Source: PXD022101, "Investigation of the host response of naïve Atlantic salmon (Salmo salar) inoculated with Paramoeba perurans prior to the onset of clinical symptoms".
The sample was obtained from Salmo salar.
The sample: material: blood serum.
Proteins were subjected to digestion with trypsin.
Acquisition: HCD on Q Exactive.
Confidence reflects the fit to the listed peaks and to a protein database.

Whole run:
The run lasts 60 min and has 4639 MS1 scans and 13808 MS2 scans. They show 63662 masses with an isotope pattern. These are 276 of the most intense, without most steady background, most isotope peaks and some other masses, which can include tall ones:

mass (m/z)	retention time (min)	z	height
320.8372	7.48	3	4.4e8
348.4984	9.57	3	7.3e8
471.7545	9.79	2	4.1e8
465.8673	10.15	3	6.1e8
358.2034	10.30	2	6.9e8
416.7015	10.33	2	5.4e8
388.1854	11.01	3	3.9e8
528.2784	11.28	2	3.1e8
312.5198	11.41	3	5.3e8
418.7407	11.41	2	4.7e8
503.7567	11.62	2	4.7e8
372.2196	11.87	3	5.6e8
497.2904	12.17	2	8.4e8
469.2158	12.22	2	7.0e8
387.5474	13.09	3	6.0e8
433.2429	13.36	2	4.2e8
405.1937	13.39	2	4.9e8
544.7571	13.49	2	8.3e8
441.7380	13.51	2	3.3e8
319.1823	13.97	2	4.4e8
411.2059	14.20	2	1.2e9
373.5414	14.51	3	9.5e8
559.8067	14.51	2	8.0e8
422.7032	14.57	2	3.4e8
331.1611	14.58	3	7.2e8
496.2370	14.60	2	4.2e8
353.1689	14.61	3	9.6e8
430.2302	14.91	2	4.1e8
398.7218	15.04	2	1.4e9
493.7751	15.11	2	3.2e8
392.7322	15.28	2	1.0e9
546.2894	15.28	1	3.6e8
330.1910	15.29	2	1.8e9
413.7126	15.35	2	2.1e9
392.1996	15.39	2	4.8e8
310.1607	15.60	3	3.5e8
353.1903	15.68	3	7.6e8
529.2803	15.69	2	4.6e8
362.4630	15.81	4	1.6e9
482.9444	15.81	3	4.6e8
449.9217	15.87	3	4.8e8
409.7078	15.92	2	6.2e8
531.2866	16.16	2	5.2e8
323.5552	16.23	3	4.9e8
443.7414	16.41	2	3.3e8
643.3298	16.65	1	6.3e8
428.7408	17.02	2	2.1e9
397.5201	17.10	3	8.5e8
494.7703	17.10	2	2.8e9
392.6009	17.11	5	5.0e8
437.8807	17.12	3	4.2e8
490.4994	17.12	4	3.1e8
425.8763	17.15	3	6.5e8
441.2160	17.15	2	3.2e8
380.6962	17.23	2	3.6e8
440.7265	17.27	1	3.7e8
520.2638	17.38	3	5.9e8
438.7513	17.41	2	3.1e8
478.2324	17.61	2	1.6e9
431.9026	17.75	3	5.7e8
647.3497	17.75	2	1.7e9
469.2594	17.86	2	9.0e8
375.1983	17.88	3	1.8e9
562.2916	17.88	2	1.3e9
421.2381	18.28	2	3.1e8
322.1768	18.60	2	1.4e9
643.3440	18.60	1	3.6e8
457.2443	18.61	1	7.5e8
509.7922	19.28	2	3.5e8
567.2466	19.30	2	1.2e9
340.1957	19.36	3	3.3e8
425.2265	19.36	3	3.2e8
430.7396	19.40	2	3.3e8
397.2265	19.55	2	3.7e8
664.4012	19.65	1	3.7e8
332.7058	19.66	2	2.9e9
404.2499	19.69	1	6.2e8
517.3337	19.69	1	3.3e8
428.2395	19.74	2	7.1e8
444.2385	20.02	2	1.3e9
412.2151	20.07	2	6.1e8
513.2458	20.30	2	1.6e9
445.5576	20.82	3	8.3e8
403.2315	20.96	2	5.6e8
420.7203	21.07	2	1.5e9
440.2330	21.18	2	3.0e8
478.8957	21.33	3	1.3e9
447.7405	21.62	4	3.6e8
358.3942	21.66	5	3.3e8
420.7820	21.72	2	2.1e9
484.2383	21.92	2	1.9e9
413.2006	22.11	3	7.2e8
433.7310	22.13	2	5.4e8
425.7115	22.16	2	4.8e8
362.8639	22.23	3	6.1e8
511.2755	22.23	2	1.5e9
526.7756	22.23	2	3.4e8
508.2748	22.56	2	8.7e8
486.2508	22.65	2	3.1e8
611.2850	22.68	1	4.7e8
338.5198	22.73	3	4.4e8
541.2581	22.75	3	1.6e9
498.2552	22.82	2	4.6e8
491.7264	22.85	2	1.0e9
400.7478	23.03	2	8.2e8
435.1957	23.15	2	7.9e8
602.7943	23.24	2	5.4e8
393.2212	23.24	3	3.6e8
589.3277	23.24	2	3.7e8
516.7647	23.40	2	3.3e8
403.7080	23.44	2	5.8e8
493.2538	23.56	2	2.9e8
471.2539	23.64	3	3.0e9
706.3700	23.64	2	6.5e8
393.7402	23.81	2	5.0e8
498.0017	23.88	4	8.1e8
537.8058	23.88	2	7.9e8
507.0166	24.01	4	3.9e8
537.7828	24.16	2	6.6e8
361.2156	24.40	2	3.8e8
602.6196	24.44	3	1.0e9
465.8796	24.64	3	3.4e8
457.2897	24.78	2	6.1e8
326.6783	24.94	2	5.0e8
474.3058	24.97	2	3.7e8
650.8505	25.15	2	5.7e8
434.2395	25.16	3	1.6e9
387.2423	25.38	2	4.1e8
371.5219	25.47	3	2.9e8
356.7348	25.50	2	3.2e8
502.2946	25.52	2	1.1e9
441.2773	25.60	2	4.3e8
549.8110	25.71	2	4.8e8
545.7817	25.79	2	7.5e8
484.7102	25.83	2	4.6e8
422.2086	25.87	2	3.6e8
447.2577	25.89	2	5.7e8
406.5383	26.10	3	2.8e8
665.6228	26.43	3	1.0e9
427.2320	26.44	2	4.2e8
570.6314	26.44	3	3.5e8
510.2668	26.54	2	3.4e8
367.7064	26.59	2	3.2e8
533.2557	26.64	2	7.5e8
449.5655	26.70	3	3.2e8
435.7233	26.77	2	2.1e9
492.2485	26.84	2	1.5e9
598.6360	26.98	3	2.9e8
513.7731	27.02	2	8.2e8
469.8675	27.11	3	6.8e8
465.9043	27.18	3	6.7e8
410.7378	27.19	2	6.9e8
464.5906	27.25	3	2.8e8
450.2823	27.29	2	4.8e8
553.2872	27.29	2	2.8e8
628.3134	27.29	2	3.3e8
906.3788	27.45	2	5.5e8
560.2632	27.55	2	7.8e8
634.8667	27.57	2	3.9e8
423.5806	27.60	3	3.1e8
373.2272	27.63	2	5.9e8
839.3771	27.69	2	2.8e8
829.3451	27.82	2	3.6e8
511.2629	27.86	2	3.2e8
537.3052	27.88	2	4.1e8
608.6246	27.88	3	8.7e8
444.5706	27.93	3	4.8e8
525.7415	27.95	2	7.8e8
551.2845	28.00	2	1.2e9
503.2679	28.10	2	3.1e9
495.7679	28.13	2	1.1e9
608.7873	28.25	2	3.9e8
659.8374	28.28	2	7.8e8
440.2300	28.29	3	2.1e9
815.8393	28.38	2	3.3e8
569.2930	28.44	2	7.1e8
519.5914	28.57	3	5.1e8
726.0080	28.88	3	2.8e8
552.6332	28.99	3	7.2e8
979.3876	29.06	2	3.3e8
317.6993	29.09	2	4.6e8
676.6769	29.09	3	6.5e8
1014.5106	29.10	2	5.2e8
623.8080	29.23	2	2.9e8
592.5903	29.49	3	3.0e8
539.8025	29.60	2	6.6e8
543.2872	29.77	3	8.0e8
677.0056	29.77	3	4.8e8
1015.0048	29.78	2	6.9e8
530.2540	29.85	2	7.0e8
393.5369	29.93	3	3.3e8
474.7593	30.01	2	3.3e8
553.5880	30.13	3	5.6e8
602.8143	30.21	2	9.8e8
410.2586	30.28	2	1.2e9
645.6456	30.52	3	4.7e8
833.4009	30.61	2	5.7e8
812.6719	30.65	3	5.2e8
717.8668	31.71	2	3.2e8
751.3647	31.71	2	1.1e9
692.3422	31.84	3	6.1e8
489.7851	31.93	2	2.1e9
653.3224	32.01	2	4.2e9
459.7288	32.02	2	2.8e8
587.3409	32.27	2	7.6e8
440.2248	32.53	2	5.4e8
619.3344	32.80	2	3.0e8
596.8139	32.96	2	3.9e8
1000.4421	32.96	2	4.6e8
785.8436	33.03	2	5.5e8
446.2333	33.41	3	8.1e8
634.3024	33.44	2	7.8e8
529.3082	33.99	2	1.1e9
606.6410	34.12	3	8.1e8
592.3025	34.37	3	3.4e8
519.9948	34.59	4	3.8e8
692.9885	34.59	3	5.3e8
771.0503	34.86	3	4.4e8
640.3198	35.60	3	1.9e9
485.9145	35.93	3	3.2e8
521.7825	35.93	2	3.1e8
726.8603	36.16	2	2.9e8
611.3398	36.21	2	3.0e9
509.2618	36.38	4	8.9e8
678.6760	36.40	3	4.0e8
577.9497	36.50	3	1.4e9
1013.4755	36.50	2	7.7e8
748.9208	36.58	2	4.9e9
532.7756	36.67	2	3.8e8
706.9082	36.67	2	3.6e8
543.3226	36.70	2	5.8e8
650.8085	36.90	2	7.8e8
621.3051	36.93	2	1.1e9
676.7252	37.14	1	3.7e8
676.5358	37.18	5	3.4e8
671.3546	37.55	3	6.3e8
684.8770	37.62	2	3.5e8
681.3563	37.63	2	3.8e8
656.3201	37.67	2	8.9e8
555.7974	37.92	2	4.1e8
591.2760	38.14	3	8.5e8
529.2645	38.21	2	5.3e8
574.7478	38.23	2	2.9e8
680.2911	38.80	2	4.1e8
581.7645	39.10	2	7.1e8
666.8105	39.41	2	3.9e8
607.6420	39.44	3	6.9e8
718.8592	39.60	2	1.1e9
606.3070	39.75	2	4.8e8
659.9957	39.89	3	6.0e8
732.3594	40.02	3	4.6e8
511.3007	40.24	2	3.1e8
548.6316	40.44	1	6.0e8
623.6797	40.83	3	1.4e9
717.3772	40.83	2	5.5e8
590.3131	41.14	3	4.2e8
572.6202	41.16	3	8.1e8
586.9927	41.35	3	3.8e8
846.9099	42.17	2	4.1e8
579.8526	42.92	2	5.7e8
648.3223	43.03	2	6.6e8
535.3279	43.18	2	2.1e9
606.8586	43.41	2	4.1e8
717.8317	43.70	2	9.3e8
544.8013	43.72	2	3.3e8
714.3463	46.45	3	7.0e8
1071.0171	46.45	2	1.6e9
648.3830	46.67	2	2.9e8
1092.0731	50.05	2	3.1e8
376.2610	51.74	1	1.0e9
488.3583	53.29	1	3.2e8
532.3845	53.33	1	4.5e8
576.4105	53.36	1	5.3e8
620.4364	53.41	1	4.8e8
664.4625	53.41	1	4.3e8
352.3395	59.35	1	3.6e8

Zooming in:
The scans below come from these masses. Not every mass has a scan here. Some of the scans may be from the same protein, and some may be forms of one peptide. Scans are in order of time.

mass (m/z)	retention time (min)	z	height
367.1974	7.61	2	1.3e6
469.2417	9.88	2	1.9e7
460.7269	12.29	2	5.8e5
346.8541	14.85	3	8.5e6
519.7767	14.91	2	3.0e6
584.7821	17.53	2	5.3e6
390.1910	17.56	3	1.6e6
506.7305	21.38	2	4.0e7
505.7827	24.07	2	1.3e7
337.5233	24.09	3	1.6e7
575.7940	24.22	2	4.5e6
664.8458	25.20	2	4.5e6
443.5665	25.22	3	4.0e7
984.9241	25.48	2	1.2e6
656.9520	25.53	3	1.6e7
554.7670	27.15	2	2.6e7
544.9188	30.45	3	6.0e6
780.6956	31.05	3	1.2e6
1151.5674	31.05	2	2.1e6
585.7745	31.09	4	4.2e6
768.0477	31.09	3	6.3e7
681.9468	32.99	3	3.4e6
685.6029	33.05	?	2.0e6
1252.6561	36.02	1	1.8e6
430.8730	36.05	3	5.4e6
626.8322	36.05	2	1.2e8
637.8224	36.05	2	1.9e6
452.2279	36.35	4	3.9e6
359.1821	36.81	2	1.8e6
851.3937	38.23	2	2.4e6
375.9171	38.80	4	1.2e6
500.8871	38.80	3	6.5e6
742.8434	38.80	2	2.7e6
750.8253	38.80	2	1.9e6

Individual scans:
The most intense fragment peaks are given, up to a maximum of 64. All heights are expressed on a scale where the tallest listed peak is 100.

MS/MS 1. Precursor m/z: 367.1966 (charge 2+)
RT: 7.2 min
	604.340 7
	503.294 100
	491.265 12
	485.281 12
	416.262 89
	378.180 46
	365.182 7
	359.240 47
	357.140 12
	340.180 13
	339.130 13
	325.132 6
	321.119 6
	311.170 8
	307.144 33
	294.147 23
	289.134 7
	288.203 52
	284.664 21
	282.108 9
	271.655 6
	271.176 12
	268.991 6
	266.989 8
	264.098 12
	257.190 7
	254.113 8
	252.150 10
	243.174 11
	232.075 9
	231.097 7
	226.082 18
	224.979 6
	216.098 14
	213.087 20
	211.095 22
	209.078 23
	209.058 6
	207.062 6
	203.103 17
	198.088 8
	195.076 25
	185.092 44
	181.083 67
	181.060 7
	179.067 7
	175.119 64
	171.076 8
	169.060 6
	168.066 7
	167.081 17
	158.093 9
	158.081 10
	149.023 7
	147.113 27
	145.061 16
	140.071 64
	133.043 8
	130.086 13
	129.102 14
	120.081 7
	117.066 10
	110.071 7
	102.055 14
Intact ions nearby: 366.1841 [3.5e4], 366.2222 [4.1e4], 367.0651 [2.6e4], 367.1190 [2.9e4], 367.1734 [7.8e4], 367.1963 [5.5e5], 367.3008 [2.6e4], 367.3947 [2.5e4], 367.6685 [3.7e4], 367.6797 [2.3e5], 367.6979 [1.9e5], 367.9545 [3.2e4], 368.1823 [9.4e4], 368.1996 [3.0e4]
ID: ETSGALR
Match confidence: 0.99
Competing matches: -
Assigned peaks:
mz,ion
102.06,a1
158.09,y1-NH3
175.12,y1
198.09,int(SGA-H2O)
203.10,a2
213.09,b2-H2O
216.10,int(SGA)
231.10,b2
252.15,y5(2+)
271.18,y2-NH3
288.20,y2
357.14,b4-H2O
359.24,y3
416.26,y4
485.28,y5-H2O
503.29,y5
604.34,y6

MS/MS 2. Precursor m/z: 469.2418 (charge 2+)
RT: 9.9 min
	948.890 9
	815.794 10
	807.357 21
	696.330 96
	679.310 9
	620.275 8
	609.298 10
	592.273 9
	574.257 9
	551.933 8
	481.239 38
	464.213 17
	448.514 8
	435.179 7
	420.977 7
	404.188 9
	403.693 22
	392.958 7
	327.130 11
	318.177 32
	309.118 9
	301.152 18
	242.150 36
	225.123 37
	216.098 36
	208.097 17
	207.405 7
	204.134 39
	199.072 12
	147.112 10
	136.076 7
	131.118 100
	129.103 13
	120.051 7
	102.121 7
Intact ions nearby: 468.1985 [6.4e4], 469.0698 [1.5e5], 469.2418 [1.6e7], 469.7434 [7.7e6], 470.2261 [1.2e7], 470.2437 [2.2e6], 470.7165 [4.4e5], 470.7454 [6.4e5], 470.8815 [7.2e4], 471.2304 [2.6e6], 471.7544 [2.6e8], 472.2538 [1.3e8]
ID: LQSQYNGK
Match confidence: 0.99
Competing matches: -
Assigned peaks:
mz,ion
129.10,y1-H2O
136.08,imm Y
147.11,y1
204.13,y2
216.10,int(QS)
225.12,b2-NH3
242.15,b2
301.15,y3-NH3
318.18,y3
403.69,y7-H2O(2+)
404.19,y7-NH3(2+)
464.21,y4-NH3
481.24,y4
592.27,y5-NH3
609.30,y5
679.31,y6-NH3
696.33,y6
807.36,y7-NH3

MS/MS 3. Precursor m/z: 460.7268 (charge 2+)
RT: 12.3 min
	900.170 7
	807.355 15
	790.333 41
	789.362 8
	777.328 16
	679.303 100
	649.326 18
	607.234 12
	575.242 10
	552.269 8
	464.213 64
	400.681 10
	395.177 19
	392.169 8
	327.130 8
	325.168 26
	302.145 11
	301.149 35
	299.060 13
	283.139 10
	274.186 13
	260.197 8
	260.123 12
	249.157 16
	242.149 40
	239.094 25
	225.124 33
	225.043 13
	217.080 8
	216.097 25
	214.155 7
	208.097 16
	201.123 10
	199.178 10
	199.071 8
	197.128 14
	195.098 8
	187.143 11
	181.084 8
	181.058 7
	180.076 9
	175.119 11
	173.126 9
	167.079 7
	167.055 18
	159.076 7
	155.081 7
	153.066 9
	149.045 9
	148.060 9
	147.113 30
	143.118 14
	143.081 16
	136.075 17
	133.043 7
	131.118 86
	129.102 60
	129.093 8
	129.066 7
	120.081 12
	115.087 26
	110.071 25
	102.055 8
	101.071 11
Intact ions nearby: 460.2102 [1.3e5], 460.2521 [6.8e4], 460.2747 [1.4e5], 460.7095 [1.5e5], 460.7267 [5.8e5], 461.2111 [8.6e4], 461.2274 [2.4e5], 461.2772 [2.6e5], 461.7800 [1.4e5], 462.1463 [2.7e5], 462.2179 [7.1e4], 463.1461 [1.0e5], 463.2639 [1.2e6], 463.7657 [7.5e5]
Against scan 2, the neutral mass is about 17.03 Da lighter. Shared peaks include that scan's b2 and y1. Moved by the same mass: that scan's y3 to 301.15, y4 to 464.21, y6 to 679.30.
ID: LQSQYN(-17.03)GK
Match confidence: 0.75
Competing matches: -
Assigned peaks:
mz,ion
101.07,imm Q
129.10,y1-H2O
136.08,imm Y
147.11,y1
214.16,a2
225.12,b2-NH3
242.15,b2
283.14,y3-H2O
301.15,y3
395.18,y7-H2O(2+)
464.21,y4
575.24,y5-NH3
679.30,y6
790.33,y7-NH3
807.36,y7

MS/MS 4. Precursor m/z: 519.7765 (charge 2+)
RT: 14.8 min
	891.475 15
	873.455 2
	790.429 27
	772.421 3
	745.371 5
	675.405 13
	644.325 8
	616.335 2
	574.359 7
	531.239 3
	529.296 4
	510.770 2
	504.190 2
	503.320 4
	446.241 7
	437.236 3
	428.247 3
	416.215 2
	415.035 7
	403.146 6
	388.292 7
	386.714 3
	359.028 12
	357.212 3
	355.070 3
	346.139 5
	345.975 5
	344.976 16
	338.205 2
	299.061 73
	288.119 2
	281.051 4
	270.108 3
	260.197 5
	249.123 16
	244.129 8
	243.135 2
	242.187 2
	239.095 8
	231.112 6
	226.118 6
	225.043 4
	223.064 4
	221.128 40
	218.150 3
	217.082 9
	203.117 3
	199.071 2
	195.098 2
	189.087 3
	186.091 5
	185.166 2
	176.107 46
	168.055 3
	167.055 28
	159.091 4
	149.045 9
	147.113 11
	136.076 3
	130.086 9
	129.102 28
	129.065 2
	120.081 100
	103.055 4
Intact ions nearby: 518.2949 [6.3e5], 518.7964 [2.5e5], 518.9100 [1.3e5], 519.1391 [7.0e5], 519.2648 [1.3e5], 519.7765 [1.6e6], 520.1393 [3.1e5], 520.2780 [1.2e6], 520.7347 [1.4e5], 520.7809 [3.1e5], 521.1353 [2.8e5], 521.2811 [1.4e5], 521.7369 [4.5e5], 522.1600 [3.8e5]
ID: FTDTADKIK
Match confidence: 0.99
Competing matches: -
Assigned peaks:
mz,ion
120.08,imm F
129.10,y1-H2O
130.09,y1-NH3
147.11,y1
189.09,int(TD-CO)
199.07,int(TD-H2O)
217.08,int(TD)
221.13,a2
231.11,b2-H2O
242.19,y2-H2O
244.13,int(DK)
249.12,b2
260.20,y2
270.11,int(DTA-H2O)
288.12,int(DTA)
338.21,y6(2+)
346.14,b3-H2O
357.21,int(DKI)
386.71,y7-H2O(2+)
388.29,y3
403.15,int(DTAD)
416.22,int(TADK)
428.25,int(ADKI)
437.24,y8-H2O(2+)
446.24,y8(2+)
503.32,y4
510.77,prec-H2O(2+)
574.36,y5
675.41,y6
772.42,y7-H2O
790.43,y7
891.48,y8

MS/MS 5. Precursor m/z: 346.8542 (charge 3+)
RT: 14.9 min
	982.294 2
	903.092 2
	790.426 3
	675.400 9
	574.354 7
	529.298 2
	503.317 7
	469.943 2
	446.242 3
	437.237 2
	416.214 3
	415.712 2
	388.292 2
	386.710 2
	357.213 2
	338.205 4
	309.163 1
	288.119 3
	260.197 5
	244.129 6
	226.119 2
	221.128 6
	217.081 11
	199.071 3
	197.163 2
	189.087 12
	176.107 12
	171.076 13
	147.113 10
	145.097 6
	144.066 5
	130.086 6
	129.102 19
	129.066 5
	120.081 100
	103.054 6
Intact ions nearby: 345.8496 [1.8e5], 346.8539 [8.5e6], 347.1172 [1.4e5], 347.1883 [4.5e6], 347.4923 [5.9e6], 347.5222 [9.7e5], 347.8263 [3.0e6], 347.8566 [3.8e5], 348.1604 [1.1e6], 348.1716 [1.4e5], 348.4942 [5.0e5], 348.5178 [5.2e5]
Same neutral mass as scan 4, at another charge and at about the same time. Shared peaks include that scan's y2, y3, y4, y5, y6, y6(2+), y7 and y8(2+).
ID: FTDTADKIK
Match confidence: 0.99
Competing matches: -
Assigned peaks:
mz,ion
120.08,imm F
129.10,y1-H2O
130.09,y1-NH3
147.11,y1
189.09,int(TD-CO)
199.07,int(TD-H2O)
217.08,int(TD)
221.13,a2
244.13,int(DK)
260.20,y2
288.12,int(DTA)
338.21,y6(2+)
357.21,int(DKI)
386.71,y7-H2O(2+)
388.29,y3
416.21,int(TADK)
437.24,y8-H2O(2+)
446.24,y8(2+)
503.32,y4
574.35,y5
675.40,y6
790.43,y7

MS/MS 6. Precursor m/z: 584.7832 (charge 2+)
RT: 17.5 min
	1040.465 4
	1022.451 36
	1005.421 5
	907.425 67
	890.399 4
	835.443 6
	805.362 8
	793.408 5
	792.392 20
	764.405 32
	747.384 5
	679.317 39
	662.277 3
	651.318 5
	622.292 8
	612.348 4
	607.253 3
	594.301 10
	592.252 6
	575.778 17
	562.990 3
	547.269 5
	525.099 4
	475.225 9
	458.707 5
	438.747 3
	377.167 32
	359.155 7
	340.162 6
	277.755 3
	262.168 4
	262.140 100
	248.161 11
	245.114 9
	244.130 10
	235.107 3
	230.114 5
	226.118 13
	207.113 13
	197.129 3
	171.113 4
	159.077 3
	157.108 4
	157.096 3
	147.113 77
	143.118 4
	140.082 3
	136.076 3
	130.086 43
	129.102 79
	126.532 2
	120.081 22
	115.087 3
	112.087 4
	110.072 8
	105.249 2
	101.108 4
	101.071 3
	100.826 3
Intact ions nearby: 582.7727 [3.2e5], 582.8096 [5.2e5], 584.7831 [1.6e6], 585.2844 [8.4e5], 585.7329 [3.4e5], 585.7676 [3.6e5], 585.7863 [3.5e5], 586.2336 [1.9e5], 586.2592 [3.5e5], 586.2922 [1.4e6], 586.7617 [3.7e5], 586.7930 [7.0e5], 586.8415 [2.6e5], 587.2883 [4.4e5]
ID: RSGSSFGIDDK
Match confidence: 0.99
Competing matches: -
Assigned peaks:
mz,ion
101.11,imm K
112.09,imm R-NH3
120.08,imm F
129.10,y1-H2O
130.09,y1-NH3
143.12,int(GI-CO)
147.11,y1
171.11,int(GI)
207.11,int(SF-CO)
235.11,int(SF)
244.13,y2-H2O
245.11,y2-NH3
262.14,y2
340.16,b7(2+)
359.16,y3-H2O
377.17,y3
475.23,b5
547.27,y5
575.78,prec-H2O(2+)
594.30,a6
622.29,b6
651.32,a7
679.32,b7
764.41,a8
792.39,b8
890.40,b9-NH3
907.43,b9
1005.42,b10-NH3
1022.45,b10

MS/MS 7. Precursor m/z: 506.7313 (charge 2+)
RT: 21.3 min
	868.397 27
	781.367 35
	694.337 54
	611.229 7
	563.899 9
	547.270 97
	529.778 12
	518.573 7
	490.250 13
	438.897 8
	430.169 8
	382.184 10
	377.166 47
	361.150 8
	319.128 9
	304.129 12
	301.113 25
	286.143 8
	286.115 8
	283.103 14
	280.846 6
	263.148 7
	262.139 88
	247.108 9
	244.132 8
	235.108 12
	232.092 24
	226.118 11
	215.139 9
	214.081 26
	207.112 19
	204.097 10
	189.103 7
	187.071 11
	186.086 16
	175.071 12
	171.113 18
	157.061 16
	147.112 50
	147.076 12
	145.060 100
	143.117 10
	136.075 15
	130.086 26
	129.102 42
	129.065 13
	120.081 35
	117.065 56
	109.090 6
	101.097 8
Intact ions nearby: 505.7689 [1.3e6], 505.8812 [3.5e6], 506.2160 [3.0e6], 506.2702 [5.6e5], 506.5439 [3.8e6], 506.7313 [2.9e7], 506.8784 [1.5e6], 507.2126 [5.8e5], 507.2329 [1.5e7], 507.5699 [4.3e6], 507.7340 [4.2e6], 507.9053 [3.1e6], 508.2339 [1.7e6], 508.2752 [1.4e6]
Relative to scan 6, the neutral mass is about 156.10 Da lighter. Shared peaks include that scan's y1, y2, y3 and y5. Shifted by that mass: scan 6's b5 to 319.13 (b4 here).
ID: SGSSFGIDDK
Match confidence: 0.99
Competing matches: -
Assigned peaks:
mz,ion
117.07,a2
120.08,imm F
129.10,y1-H2O
130.09,y1-NH3
143.12,int(GI-CO)
145.06,b2
147.08,int(SS-CO)
147.11,y1
157.06,int(SS-H2O)
171.11,int(GI)
175.07,int(SS)
204.10,a3
207.11,int(SF-CO)
214.08,b3-H2O
232.09,b3
235.11,int(SF)
244.13,y2-H2O
262.14,y2
301.11,b4-H2O
319.13,b4
377.17,y3
382.18,y7-H2O(2+)
490.25,y4
547.27,y5
694.34,y6
781.37,y7
868.40,y8

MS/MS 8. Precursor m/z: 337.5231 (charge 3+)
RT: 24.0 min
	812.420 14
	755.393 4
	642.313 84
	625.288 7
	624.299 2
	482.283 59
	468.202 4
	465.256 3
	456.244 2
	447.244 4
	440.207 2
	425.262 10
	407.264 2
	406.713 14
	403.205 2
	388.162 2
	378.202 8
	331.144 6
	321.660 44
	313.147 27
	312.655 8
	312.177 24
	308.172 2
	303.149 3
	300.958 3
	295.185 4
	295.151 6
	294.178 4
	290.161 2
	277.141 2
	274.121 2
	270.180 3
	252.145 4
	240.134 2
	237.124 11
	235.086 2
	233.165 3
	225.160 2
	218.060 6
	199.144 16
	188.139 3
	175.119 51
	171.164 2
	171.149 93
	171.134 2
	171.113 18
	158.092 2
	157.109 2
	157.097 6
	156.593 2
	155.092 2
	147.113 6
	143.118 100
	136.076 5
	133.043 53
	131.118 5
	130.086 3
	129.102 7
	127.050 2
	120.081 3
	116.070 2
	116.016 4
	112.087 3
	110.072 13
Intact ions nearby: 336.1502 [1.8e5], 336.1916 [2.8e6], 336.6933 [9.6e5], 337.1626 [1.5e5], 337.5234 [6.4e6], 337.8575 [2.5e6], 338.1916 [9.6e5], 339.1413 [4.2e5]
ID: VVGLC(+57.02)GLHR
Match confidence: 0.99
Competing matches: -
Assigned peaks:
mz,ion
110.07,imm H
112.09,imm R-NH3
129.10,int(VG-CO)
133.04,imm C(cam)
143.12,int(GL-CO)
156.59,y2(2+)
157.10,int(VG)
157.11,y1-H2O
158.09,y1-NH3
171.11,int(GL)
171.15,a2
175.12,y1
199.14,b2
218.06,int(C(+57.02)G)
270.18,int(VGL)
274.12,int(LC(+57.02))
295.15,y2-NH3
308.17,int(GLH)
312.18,y2
313.15,y5-NH3(2+)
321.66,y5(2+)
331.14,int(GLC(+57.02))
378.20,y6(2+)
388.16,int(GLC(+57.02)G)
406.71,y7(2+)
425.26,y3
456.24,y8(2+)
465.26,y4-NH3
468.20,int(C(+57.02)GLH)
482.28,y4
625.29,y5-NH3
642.31,y5
755.39,y6
812.42,y7

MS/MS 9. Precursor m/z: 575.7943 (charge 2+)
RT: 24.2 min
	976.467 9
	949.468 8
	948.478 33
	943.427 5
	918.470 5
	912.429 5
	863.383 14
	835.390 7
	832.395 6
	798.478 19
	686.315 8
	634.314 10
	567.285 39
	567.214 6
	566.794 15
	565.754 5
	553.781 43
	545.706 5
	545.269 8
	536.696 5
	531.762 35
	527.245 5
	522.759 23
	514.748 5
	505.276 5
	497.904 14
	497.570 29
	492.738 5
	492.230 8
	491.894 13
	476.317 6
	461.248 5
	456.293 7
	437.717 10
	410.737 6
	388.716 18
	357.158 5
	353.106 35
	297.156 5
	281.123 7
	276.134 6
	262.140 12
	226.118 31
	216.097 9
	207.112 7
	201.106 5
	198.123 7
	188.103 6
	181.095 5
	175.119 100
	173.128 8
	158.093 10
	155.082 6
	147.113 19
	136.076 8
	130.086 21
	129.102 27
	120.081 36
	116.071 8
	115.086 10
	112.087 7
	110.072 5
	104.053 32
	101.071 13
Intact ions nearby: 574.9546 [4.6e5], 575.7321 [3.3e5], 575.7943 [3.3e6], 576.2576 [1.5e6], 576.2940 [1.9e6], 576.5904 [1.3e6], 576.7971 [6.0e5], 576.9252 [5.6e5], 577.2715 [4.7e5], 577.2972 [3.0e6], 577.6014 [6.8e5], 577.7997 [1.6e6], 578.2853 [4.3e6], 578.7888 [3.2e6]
ID: NTDQLTPAIR, carrying a sodium ion in place of a proton (+21.982 Da) at an undetermined site
Match confidence: 0.90
Competing matches: -
Assigned peaks:
mz,ion
101.07,imm Q
112.09,imm R-NH3
158.09,y1-NH3
175.12,y1
188.10,a2
216.10,b2
353.11,b3
456.29,y4
566.79,prec-H2O(2+)
567.29,prec-NH3(2+)
798.48,y7
835.39,a8
863.38,b8
918.47,y8-NH3
948.48,a9
976.47,b9

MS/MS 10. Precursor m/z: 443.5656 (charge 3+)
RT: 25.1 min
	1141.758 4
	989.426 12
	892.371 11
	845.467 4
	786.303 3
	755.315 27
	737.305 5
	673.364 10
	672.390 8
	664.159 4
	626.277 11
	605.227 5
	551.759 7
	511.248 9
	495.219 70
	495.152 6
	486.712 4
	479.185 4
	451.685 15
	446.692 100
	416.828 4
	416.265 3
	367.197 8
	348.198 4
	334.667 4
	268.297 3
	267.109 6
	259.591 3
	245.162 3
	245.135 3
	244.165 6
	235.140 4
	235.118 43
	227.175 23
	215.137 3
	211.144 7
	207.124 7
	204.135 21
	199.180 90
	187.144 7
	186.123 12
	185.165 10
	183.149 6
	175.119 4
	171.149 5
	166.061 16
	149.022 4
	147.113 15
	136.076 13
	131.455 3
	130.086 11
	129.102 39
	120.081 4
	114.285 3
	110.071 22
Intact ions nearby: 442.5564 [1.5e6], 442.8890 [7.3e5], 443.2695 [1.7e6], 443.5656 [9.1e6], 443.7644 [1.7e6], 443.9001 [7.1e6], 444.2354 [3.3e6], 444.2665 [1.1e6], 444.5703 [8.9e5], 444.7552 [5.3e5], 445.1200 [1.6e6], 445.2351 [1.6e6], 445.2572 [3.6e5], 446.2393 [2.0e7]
ID: IIIPHEDGSYGK
Match confidence: 0.99
Competing matches: -
Assigned peaks:
mz,ion
110.07,imm H
129.10,y1-H2O
130.09,y1-NH3
136.08,imm Y
147.11,y1
183.15,int(IP-CO)
186.12,y2-H2O
199.18,a2
204.14,y2
207.12,int(PH-CO)
211.14,int(IP)
227.18,b2
235.12,int(PH)
267.11,int(HE)
367.20,y3
446.69,y8(2+)
479.19,int(PHED)
486.71,y9-NH3(2+)
495.22,y9(2+)
511.25,y5
551.76,y10(2+)
626.28,y6
737.31,y7-H2O
755.32,y7
892.37,y8
989.43,y9

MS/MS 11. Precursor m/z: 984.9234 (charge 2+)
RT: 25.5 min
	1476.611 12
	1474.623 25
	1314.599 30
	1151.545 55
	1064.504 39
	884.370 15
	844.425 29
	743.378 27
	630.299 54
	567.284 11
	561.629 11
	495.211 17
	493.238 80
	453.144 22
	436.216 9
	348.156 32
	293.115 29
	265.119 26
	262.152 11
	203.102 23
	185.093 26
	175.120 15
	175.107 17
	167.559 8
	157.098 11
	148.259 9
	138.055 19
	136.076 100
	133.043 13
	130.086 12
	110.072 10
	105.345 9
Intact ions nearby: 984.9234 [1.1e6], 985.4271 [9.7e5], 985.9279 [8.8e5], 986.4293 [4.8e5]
ID: TTYEC(+57.02)YSGYTLHGSSSR
Match confidence: 0.99
Competing matches: -
Assigned peaks:
mz,ion
110.07,imm H
133.04,imm C(cam)
136.08,imm Y
175.11,a2
175.12,y1
185.09,b2-H2O
203.10,b2
262.15,y2
265.12,int(TY)
293.12,int(YE)
348.16,b3-H2O
436.22,y4
453.14,int(YEC(+57.02))
493.24,y5
495.21,b4
630.30,y6
743.38,y7
844.43,y8
1064.50,y10
1151.55,y11
1314.60,y12
1474.62,y13
1476.61,b12

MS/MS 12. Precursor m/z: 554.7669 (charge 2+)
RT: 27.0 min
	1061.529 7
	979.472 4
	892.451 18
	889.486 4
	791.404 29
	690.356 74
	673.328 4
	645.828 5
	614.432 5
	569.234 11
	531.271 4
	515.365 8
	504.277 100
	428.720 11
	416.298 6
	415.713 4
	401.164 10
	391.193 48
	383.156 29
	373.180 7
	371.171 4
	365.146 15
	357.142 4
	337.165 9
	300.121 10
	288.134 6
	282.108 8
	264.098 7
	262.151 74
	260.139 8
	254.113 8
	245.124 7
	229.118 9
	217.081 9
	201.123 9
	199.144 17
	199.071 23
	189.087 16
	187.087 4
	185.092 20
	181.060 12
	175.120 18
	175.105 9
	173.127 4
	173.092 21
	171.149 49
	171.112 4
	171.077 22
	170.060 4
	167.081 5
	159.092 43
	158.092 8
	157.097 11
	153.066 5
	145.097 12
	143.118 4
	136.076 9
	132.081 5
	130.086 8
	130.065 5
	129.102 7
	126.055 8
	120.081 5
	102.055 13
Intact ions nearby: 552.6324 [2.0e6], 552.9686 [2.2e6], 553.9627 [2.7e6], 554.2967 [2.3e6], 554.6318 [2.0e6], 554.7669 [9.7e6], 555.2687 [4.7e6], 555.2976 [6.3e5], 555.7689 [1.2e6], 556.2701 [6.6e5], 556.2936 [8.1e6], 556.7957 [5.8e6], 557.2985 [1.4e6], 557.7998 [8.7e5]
ID: ESTTWLESR
Match confidence: 0.99
Competing matches: -
Assigned peaks:
mz,ion
102.06,a1
158.09,y1-NH3
159.09,imm W
175.12,y1
189.09,a2
199.07,b2-H2O
217.08,b2
245.12,y2-NH3
260.14,int(TW-CO)
262.15,y2
288.13,int(TW)
300.12,b3-H2O
337.17,y5-NH3(2+)
373.18,y3-H2O
391.19,y3
401.16,b4-H2O
504.28,y4
673.33,y5-NH3
690.36,y5
791.40,y6
892.45,y7
Likely co-fragmented peptide: VVTAVEGDC(+57.02)DVVLRK/3 at m/z 553.96, with b2 199.14, y3 416.30, y4 515.37, y5 614.43, y7 889.49

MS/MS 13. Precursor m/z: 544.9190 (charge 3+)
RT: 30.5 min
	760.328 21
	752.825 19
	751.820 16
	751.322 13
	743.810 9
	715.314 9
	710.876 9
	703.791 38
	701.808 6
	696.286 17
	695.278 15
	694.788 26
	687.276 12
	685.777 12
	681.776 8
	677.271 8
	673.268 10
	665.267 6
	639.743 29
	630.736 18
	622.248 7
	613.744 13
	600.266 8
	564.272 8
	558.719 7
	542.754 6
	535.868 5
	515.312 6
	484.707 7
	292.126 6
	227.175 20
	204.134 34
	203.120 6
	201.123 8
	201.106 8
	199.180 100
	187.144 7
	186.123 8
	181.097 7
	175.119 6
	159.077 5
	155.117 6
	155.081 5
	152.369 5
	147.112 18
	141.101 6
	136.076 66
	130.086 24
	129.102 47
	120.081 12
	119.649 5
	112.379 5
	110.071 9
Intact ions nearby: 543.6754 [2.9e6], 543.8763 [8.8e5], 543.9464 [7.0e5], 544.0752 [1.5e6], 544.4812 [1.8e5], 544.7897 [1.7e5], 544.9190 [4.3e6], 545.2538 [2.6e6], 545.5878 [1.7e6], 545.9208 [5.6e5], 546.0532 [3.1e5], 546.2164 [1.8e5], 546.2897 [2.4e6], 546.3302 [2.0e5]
ID: LLYQESALQDTEGK with a calcium ion in place of two protons (+37.947 Da) (unlocalised)
Match confidence: 0.40
Competing matches: -
Assigned peaks:
mz,ion
129.10,y1-H2O
130.09,y1-NH3
136.08,imm Y
147.11,y1
159.08,int(SA)
186.12,y2-H2O
199.18,a2
204.13,y2
227.18,b2
292.13,int(YQ)
613.74,y11-NH3(2+)
622.25,y11(2+)
694.79,y12-H2O(2+)
695.28,y12-NH3(2+)
703.79,y12(2+)
751.32,y13-H2O(2+)
751.82,y13-NH3(2+)
760.33,y13(2+)

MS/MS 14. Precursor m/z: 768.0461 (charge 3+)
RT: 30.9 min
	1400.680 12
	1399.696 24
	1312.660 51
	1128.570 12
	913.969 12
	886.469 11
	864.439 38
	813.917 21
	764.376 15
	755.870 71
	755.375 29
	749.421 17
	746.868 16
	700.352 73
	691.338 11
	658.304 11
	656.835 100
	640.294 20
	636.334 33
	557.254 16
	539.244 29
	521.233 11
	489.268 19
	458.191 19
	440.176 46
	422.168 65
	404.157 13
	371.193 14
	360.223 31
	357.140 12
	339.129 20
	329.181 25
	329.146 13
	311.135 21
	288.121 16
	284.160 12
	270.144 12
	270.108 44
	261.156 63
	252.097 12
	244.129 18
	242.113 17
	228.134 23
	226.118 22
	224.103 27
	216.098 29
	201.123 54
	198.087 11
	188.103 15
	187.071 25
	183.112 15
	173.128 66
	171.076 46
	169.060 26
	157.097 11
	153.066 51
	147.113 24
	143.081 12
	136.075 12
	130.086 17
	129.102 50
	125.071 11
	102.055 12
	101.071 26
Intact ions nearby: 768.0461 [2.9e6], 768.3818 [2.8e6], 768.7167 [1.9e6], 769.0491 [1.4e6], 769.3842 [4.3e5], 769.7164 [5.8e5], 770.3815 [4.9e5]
ID: EGTSTVTVQSPSGGQHLFEVNK
Match confidence: 0.99
Competing matches: -
Assigned peaks:
mz,ion
101.07,imm Q
102.06,a1
129.10,y1-H2O
130.09,y1-NH3
147.11,y1
169.06,b2-H2O
173.13,int(TV-CO)
183.11,int(TV-H2O)
187.07,b2
188.10,int(QS-CO)
198.09,int(QS-H2O)
201.12,int(TV)
216.10,int(QS)
224.10,int(PSG-H2O)
228.13,int(VQ)
242.11,int(PSG)
244.13,y2-NH3
261.16,y2
270.11,b3-H2O
288.12,b3
329.15,int(SPSG)
329.18,int(TVQ)
357.14,b4-H2O
360.22,y3
458.19,b5-H2O
489.27,y4
557.25,b6-H2O
636.33,y5
656.84,y12(2+)
658.30,b7-H2O
691.34,y13-H2O(2+)
700.35,y13(2+)
749.42,y6
755.38,y14-H2O(2+)
755.87,y14-NH3(2+)
764.38,y14(2+)
813.92,y15(2+)
864.44,y16(2+)
886.47,y7
913.97,y17(2+)
1128.57,y10
1312.66,y12
1399.70,y13

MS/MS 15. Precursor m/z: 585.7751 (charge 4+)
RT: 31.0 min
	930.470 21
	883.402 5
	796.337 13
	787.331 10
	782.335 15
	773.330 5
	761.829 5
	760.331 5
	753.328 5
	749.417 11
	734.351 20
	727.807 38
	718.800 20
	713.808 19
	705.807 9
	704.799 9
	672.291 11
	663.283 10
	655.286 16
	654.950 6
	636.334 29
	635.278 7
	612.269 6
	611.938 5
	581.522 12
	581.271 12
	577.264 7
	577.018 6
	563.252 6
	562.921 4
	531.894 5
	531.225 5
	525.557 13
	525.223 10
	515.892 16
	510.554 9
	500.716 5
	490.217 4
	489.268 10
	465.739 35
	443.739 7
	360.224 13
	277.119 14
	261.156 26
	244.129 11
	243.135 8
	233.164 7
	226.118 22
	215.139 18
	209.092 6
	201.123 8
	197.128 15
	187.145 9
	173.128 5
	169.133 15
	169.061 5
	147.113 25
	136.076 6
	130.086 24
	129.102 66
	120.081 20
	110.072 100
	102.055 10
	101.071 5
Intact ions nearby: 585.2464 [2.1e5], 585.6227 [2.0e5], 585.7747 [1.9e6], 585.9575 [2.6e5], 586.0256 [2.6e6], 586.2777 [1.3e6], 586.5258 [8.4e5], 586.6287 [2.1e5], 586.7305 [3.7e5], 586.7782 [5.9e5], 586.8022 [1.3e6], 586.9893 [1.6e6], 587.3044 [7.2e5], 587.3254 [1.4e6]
ID: EGTSTVTVQSPSGGQHLFEVNK plus a calcium ion in place of two protons (+37.947 Da), site not determined
Match confidence: 0.40
Competing matches: -
Assigned peaks:
mz,ion
101.07,imm Q
102.06,imm E
110.07,imm H
120.08,imm F
129.10,y1-H2O
130.09,y1-NH3
147.11,y1
244.13,y2-NH3
261.16,y2
360.22,y3
443.74,y7(2+)
489.27,y4
581.27,prec-H2O(4+)
581.52,prec-NH3(4+)
636.33,y5
749.42,y6
787.33,b16-H2O(2+)
796.34,b16(2+)

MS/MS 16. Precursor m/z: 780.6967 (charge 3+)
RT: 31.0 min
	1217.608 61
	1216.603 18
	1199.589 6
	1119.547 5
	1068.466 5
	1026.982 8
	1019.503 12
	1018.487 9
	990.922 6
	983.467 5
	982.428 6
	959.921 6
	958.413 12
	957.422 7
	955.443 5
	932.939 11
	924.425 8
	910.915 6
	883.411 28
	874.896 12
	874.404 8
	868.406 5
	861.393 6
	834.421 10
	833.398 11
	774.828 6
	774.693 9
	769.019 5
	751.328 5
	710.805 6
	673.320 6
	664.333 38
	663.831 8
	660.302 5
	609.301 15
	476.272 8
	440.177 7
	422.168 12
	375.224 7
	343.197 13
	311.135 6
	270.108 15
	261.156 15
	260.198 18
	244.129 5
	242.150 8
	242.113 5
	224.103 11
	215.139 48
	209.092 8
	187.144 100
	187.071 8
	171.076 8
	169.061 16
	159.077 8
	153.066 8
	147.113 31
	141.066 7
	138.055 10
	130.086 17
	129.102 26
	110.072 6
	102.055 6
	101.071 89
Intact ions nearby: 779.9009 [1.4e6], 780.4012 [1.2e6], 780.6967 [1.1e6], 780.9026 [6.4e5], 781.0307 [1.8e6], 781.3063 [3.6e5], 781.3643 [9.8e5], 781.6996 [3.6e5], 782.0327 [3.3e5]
ID: EGTSTVTVQSPSGGQHLFEVNK with a calcium ion in place of two protons (+37.947 Da) (unlocalised)
Match confidence: 0.40
Competing matches: -
Assigned peaks:
mz,ion
101.07,imm Q
102.06,a1
110.07,imm H
129.10,y1-H2O
130.09,y1-NH3
147.11,y1
159.08,a2
169.06,b2-H2O
187.07,b2
224.10,int(PSG-H2O)
242.11,int(PSG)
244.13,y2-NH3
261.16,y2
270.11,b3-H2O
343.20,y3-NH3
710.81,y13-NH3(2+)
774.69,prec-H2O(3+)
774.83,y14-NH3(2+)
874.40,y16-H2O(2+)
874.90,y16-NH3(2+)
883.41,y16(2+)
924.43,y7
932.94,y17(2+)
982.43,b19-NH3(2+)
983.47,y18(2+)
990.92,b19(2+)
1018.49,y19-NH3(2+)
1026.98,y19(2+)

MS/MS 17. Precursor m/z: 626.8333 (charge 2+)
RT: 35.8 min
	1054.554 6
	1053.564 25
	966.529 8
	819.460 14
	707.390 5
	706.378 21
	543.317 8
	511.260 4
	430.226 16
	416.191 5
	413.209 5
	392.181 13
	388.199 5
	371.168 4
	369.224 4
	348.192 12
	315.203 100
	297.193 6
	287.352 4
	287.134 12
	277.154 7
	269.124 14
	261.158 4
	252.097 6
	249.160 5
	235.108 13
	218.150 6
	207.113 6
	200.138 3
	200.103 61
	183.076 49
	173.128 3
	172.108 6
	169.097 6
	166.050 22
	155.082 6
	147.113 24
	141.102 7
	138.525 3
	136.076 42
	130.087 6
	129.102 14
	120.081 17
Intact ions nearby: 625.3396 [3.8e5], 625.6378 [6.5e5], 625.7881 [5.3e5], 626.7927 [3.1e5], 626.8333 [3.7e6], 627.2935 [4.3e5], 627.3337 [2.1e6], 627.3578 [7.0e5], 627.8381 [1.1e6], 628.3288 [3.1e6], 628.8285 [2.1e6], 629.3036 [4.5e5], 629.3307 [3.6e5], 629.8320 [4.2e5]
ID: AQSFIYIDPAK
Match confidence: 0.99
Competing matches: -
Assigned peaks:
mz,ion
120.08,imm F
129.10,y1-H2O
130.09,y1-NH3
136.08,imm Y
141.10,int(PA-CO)
147.11,y1
169.10,int(PA)
172.11,a2
183.08,b2-NH3
200.10,b2
200.14,y2-H2O
207.11,int(SF-CO)
218.15,y2
235.11,int(SF)
249.16,int(IY-CO)
261.16,int(FI)
269.12,b3-H2O
277.15,int(IY)
287.13,b3
297.19,y3-H2O
315.20,y3
348.19,int(SFI)
392.18,int(YID)
416.19,b4-H2O
430.23,y4
543.32,y5
706.38,y6
819.46,y7
966.53,y8
1053.56,y9

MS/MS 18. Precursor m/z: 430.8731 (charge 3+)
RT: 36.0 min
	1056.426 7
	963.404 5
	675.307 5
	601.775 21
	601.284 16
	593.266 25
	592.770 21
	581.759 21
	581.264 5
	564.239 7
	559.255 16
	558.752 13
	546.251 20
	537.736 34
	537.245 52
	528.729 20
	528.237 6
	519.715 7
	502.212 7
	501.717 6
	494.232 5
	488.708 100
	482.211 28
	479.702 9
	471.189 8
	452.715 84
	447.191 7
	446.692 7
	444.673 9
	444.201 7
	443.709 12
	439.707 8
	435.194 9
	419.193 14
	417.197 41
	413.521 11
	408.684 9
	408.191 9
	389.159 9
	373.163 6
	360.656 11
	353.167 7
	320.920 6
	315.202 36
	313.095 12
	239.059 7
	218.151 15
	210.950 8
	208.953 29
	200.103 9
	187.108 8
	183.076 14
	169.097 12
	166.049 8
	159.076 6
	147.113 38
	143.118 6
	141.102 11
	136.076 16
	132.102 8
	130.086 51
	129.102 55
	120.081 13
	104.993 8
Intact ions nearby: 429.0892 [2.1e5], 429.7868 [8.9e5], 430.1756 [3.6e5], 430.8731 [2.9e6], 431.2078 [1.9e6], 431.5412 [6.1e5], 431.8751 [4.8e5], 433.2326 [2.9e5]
Relative to scan 17, the neutral mass is about 37.95 Da heavier. The peaks in common include that scan's b2, y1, y2 and y3. Shifted by that mass: scan 17's y5 to 581.26.
ID: AQSFIYIDPAK plus a calcium ion in place of two protons (+37.947 Da), site not determined
Match confidence: 0.90
Competing matches: -
Assigned peaks:
mz,ion
120.08,imm F
129.10,y1-H2O
130.09,y1-NH3
136.08,imm Y
147.11,y1
183.08,b2-NH3
200.10,b2
218.15,y2
315.20,y3
494.23,y8-NH3(2+)
537.25,y9-H2O(2+)
537.74,y9-NH3(2+)
546.25,y9(2+)
564.24,y5-NH3
581.26,y5
601.28,y10-H2O(2+)
601.78,y10-NH3(2+)
1056.43,b9-NH3

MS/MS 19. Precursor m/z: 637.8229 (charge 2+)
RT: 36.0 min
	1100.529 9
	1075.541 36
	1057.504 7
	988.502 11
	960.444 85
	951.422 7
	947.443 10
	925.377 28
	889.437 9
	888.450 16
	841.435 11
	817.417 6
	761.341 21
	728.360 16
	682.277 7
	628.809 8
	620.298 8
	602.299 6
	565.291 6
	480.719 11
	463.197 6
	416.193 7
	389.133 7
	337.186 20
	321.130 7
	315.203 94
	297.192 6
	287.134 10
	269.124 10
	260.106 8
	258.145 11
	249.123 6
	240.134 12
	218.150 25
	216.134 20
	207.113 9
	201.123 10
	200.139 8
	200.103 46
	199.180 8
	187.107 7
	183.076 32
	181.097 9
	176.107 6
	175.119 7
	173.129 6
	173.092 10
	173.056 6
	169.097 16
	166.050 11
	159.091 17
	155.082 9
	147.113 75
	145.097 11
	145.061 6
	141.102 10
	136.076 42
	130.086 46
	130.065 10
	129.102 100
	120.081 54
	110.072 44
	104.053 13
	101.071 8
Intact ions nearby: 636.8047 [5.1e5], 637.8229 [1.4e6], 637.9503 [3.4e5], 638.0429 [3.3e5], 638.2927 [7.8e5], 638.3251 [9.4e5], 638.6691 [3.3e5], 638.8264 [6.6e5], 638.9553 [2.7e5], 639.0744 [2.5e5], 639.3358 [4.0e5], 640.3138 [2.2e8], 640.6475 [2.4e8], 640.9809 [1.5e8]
Compared with scan 17, the neutral mass is about 21.98 Da heavier. Recurring here: scan 17's b2, b3, y1, y2 and y3. Moved by the same mass: that scan's y5 to 565.29, y6 to 728.36, y7 to 841.44, y8 to 988.50, y9 to 1075.54.
ID: AQSFIYIDPAK plus a sodium ion in place of a proton (+21.982 Da), site not determined
Match confidence: 0.90
Competing matches: -
Assigned peaks:
mz,ion
101.07,imm Q
120.08,imm F
129.10,y1-H2O
130.09,y1-NH3
136.08,imm Y
141.10,int(PA-CO)
147.11,y1
169.10,int(PA)
183.08,b2-NH3
200.10,b2
200.14,y2-H2O
201.12,y2-NH3
218.15,y2
269.12,b3-H2O
287.13,b3
297.19,y3-H2O
315.20,y3
416.19,b4-H2O
565.29,y5
602.30,y10(2+)
628.81,prec-H2O(2+)
728.36,y6
841.44,y7
960.44,b8
988.50,y8
1057.50,b9
1075.54,y9

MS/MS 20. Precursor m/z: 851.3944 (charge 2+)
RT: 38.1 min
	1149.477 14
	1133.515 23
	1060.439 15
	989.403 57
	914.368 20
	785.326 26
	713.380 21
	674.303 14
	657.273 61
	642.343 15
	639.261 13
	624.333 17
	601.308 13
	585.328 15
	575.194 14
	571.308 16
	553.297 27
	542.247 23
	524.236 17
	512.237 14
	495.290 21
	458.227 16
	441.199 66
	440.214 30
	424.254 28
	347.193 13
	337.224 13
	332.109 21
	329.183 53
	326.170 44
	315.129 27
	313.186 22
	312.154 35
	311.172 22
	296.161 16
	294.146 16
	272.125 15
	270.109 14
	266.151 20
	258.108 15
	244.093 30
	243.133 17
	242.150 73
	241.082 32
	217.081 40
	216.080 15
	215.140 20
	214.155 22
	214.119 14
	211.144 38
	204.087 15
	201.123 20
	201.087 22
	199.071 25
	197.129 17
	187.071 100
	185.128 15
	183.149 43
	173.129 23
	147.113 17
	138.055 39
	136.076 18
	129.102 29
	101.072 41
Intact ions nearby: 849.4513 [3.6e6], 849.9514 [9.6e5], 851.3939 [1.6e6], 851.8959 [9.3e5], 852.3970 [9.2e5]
ID: ESLQLAAPIDDTDQEG
Match confidence: 0.90
Competing matches: -
Assigned peaks:
mz,ion
101.07,imm Q
187.07,y2-H2O
199.07,b2-H2O
217.08,b2
311.17,int(SLQ-H2O)
312.15,b3-H2O
313.19,int(QLA)
315.13,y3-H2O
326.17,int(PID)
329.18,int(SLQ)
332.11,int(DDT)
440.21,b4-H2O
441.20,b4-NH3
458.23,b4
542.25,int(PIDDT)
553.30,b5-H2O
571.31,b5
624.33,b6-H2O
642.34,b6
657.27,int(PIDDTD)
713.38,b7
989.40,y9
1060.44,y10

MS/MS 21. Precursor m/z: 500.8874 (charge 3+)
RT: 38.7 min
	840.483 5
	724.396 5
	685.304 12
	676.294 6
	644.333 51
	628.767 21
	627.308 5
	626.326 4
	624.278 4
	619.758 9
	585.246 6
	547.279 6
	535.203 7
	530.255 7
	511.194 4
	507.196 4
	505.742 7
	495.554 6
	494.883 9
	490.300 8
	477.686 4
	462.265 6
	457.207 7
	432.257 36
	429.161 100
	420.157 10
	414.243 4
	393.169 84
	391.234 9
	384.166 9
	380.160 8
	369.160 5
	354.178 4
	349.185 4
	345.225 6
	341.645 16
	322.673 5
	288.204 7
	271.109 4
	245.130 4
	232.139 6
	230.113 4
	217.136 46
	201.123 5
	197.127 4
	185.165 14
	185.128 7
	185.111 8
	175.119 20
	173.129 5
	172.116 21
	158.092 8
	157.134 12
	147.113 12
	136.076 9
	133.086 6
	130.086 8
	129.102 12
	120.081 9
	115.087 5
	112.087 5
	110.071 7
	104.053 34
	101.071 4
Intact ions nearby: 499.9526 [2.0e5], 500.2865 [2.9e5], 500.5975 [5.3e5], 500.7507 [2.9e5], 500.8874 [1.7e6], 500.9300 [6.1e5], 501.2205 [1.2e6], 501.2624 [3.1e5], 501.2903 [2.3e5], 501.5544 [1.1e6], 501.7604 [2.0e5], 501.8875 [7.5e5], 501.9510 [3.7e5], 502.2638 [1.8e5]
ID: MLSGFAPDPDSLGR, carrying a calcium ion in place of two protons (+37.947 Da) at an undetermined site
Match confidence: 0.90
Competing matches: -
Assigned peaks:
mz,ion
104.05,imm M
112.09,imm R-NH3
120.08,imm F
158.09,y1-NH3
175.12,y1
217.14,a2
232.14,y2
245.13,b2
322.67,y6(2+)
345.23,y3
414.24,y4-H2O
432.26,y4
457.21,y13(3+)
494.88,prec-H2O(3+)
530.26,y5-NH3
547.28,y5
585.25,y11(2+)
619.76,y12-H2O(2+)
626.33,y6-H2O
627.31,y6-NH3
628.77,y12(2+)
644.33,y6
676.29,y13-H2O(2+)
685.30,y13(2+)

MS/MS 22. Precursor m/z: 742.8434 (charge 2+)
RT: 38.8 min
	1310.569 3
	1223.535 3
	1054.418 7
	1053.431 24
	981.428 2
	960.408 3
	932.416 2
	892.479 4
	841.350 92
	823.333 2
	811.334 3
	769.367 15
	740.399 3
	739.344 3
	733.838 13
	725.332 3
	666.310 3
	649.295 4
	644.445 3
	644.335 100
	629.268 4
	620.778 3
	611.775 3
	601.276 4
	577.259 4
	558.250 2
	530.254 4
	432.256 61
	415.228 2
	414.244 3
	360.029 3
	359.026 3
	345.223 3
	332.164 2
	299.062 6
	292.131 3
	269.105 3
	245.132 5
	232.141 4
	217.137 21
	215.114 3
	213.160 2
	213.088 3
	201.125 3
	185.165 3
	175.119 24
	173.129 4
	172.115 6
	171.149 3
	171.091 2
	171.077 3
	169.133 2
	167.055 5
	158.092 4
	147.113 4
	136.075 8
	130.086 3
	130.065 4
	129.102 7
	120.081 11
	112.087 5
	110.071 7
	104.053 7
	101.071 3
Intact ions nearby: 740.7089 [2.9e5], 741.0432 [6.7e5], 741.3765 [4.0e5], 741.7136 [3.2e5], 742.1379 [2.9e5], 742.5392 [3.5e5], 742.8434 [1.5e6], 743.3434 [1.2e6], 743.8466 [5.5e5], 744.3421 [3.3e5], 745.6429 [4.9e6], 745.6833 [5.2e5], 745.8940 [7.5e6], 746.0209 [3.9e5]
Compared with scan 21, this peptide measures about 15.97 Da lighter. Recurring here: that scan's b2, y1, y2, y3, y4 and y6. Moved by the same mass, divided by the ion's charge: scan 21's y12(2+) to 620.78.
ID: MLSGFAPDPDSLGR plus a sodium ion in place of a proton (+21.982 Da), site not determined
Match confidence: 0.90
Competing matches: -
Assigned peaks:
mz,ion
104.05,imm M
112.09,imm R-NH3
120.08,imm F
158.09,y1-NH3
173.13,int(LS-CO)
175.12,y1
201.13,int(LS)
213.09,int(PD)
215.11,y2-NH3
217.14,a2
232.14,y2
245.13,b2
292.13,int(SGF)
332.16,b3
345.22,y3
414.24,y4-H2O
415.23,y4-NH3
432.26,y4
530.25,y5-NH3
611.78,y12-H2O(2+)
620.78,y12(2+)
644.34,y6
733.84,prec-H2O(2+)
823.33,b8-H2O
841.35,b8
932.42,y9-NH3
1053.43,b10
1223.54,y12-NH3
1310.57,b13

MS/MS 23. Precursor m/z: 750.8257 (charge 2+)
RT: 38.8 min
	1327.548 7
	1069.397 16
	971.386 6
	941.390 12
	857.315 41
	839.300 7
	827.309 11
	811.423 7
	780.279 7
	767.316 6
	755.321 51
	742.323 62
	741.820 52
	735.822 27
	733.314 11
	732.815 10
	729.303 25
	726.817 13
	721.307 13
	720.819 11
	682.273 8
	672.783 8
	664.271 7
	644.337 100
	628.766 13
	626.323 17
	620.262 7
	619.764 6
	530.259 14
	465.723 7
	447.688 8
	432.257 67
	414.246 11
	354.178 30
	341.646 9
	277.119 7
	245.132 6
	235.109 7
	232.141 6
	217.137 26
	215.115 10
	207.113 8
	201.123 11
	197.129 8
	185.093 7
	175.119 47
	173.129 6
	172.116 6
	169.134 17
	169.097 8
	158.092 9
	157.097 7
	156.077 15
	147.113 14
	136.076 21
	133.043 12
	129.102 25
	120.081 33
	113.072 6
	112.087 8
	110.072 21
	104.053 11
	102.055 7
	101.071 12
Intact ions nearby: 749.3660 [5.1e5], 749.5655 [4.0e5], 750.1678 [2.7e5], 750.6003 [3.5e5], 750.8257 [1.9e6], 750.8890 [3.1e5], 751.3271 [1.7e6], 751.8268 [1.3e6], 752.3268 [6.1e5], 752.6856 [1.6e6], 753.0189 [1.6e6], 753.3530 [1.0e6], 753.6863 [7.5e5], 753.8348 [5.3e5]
ID: MLSGFAPDPDSLGR, carrying a calcium ion in place of two protons (+37.947 Da) at an undetermined site
Match confidence: 0.40
Competing matches: -
Assigned peaks:
mz,ion
104.05,imm M
112.09,imm R-NH3
120.08,imm F
158.09,y1-NH3
169.10,int(AP)
173.13,int(LS-CO)
175.12,y1
201.12,int(LS)
215.12,y2-NH3
217.14,a2
232.14,y2
245.13,b2
414.25,y4-H2O
432.26,y4
447.69,y8(2+)
530.26,y5-NH3
619.76,y12-H2O(2+)
620.26,y12-H2O(2+) iso1
626.32,y6-H2O
628.77,y12(2+)
644.34,y6
741.82,prec-H2O(2+)
742.32,prec-H2O(2+) iso1
780.28,y7-NH3
839.30,b8-H2O
857.32,b8
1069.40,b10

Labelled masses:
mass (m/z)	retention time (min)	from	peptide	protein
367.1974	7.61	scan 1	ETSGALR	C3/C5 convertase (A0A1S3RH23)
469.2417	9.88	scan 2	LQSQYNGK	Alpha-2-macroglobulin isoform X2 (A0ABM3FAW6)
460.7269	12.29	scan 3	LQSQYN(-17.03)GK (uncertain)	Alpha-2-macroglobulin isoform X2 (A0ABM3FAW6), if the peptide is right
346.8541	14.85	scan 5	FTDTADKIK	C3/C5 convertase (A0A1S3RH23)
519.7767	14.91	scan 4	FTDTADKIK	C3/C5 convertase (A0A1S3RH23)
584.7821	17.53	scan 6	RSGSSFGIDDK	C3/C5 convertase (A0A1S3RH23)
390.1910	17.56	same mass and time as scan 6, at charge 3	RSGSSFGIDDK	C3/C5 convertase (A0A1S3RH23)
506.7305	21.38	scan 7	SGSSFGIDDK	C3/C5 convertase (A0A1S3RH23)
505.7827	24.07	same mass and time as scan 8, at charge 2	VVGLC(+57.02)GLHR	C3/C5 convertase (A0A1S3RH23)
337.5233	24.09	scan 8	VVGLC(+57.02)GLHR	C3/C5 convertase (A0A1S3RH23)
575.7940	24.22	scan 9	NTDQLTPAIR + a sodium ion in place of a proton (+21.982 Da) (site open)	Alpha-2-macroglobulin isoform X2 (A0ABM3FAW6)
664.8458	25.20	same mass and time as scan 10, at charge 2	IIIPHEDGSYGK	C3/C5 convertase (A0A1S3RH23)
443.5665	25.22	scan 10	IIIPHEDGSYGK	C3/C5 convertase (A0A1S3RH23)
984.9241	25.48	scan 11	TTYEC(+57.02)YSGYTLHGSSSR	C3/C5 convertase (A0A1S3RH23)
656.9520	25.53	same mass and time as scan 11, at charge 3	TTYEC(+57.02)YSGYTLHGSSSR	C3/C5 convertase (A0A1S3RH23)
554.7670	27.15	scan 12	ESTTWLESR	Alpha-2-macroglobulin isoform X2 (A0ABM3FAW6)
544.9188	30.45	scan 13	LLYQESALQDTEGK + a calcium ion in place of two protons (+37.947 Da) (site open) (only a guess)	Alpha-2-macroglobulin isoform X2 (A0ABM3FAW6), if the peptide is right
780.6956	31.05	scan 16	EGTSTVTVQSPSGGQHLFEVNK with a calcium ion in place of two protons (+37.947 Da); the site is not settled (only a guess)	Alpha-2-macroglobulin isoform X2 (A0ABM3FAW6), if the peptide is right
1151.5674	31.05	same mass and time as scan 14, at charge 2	EGTSTVTVQSPSGGQHLFEVNK	Alpha-2-macroglobulin isoform X2 (A0ABM3FAW6)
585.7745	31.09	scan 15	EGTSTVTVQSPSGGQHLFEVNK plus a calcium ion in place of two protons (+37.947 Da), site not determined (only a guess)	Alpha-2-macroglobulin isoform X2 (A0ABM3FAW6), if the peptide is right
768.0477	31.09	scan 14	EGTSTVTVQSPSGGQHLFEVNK	Alpha-2-macroglobulin isoform X2 (A0ABM3FAW6)
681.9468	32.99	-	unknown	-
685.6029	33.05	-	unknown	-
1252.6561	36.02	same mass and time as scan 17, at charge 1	AQSFIYIDPAK	Alpha-2-macroglobulin isoform X2 (A0ABM3FAW6)
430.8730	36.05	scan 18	AQSFIYIDPAK with a calcium ion in place of two protons (+37.947 Da); the site is not settled	Alpha-2-macroglobulin isoform X2 (A0ABM3FAW6)
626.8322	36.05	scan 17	AQSFIYIDPAK	Alpha-2-macroglobulin isoform X2 (A0ABM3FAW6)
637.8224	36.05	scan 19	AQSFIYIDPAK and a sodium ion in place of a proton (+21.982 Da), position not fixed by the fragments	Alpha-2-macroglobulin isoform X2 (A0ABM3FAW6)
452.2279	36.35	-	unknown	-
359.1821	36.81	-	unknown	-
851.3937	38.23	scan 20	ESLQLAAPIDDTDQEG	C3/C5 convertase (A0A1S3RH23)
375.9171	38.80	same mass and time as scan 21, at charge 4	MLSGFAPDPDSLGR with a calcium ion in place of two protons (+37.947 Da) (unlocalised)	Alpha-2-macroglobulin isoform X2 (A0ABM3FAW6)
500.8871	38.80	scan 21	MLSGFAPDPDSLGR with a calcium ion in place of two protons (+37.947 Da) (unlocalised)	Alpha-2-macroglobulin isoform X2 (A0ABM3FAW6)
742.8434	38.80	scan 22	MLSGFAPDPDSLGR + a sodium ion in place of a proton (+21.982 Da) (site open)	Alpha-2-macroglobulin isoform X2 (A0ABM3FAW6)
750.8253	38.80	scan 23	MLSGFAPDPDSLGR with a calcium ion in place of two protons (+37.947 Da); the site is not settled (only a guess)	Alpha-2-macroglobulin isoform X2 (A0ABM3FAW6), if the peptide is right

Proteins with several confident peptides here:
- Scans 1, 4, 5, 6, 7, 8, 10, 11 and 20: 8 peptides of C3/C5 convertase (LOC106602980, A0A1S3RH23). These scans cover residues 119-135, 171-181, 235-250, 466-474, 494-505, 525-533 and 596-602 of its 772 residues.
- Scans 2, 9, 12, 14, 17, 18, 19, 21 and 22: 6 peptides of Alpha-2-macroglobulin isoform X2 (LOC106612536, A0ABM3FAW6). These scans cover residues 1009-1018, 1065-1075, 1078-1086, 1268-1289, 1359-1366 and 1379-1392 of its 1463 residues. Scans 3, 13, 15, 16 and 23 may belong here too.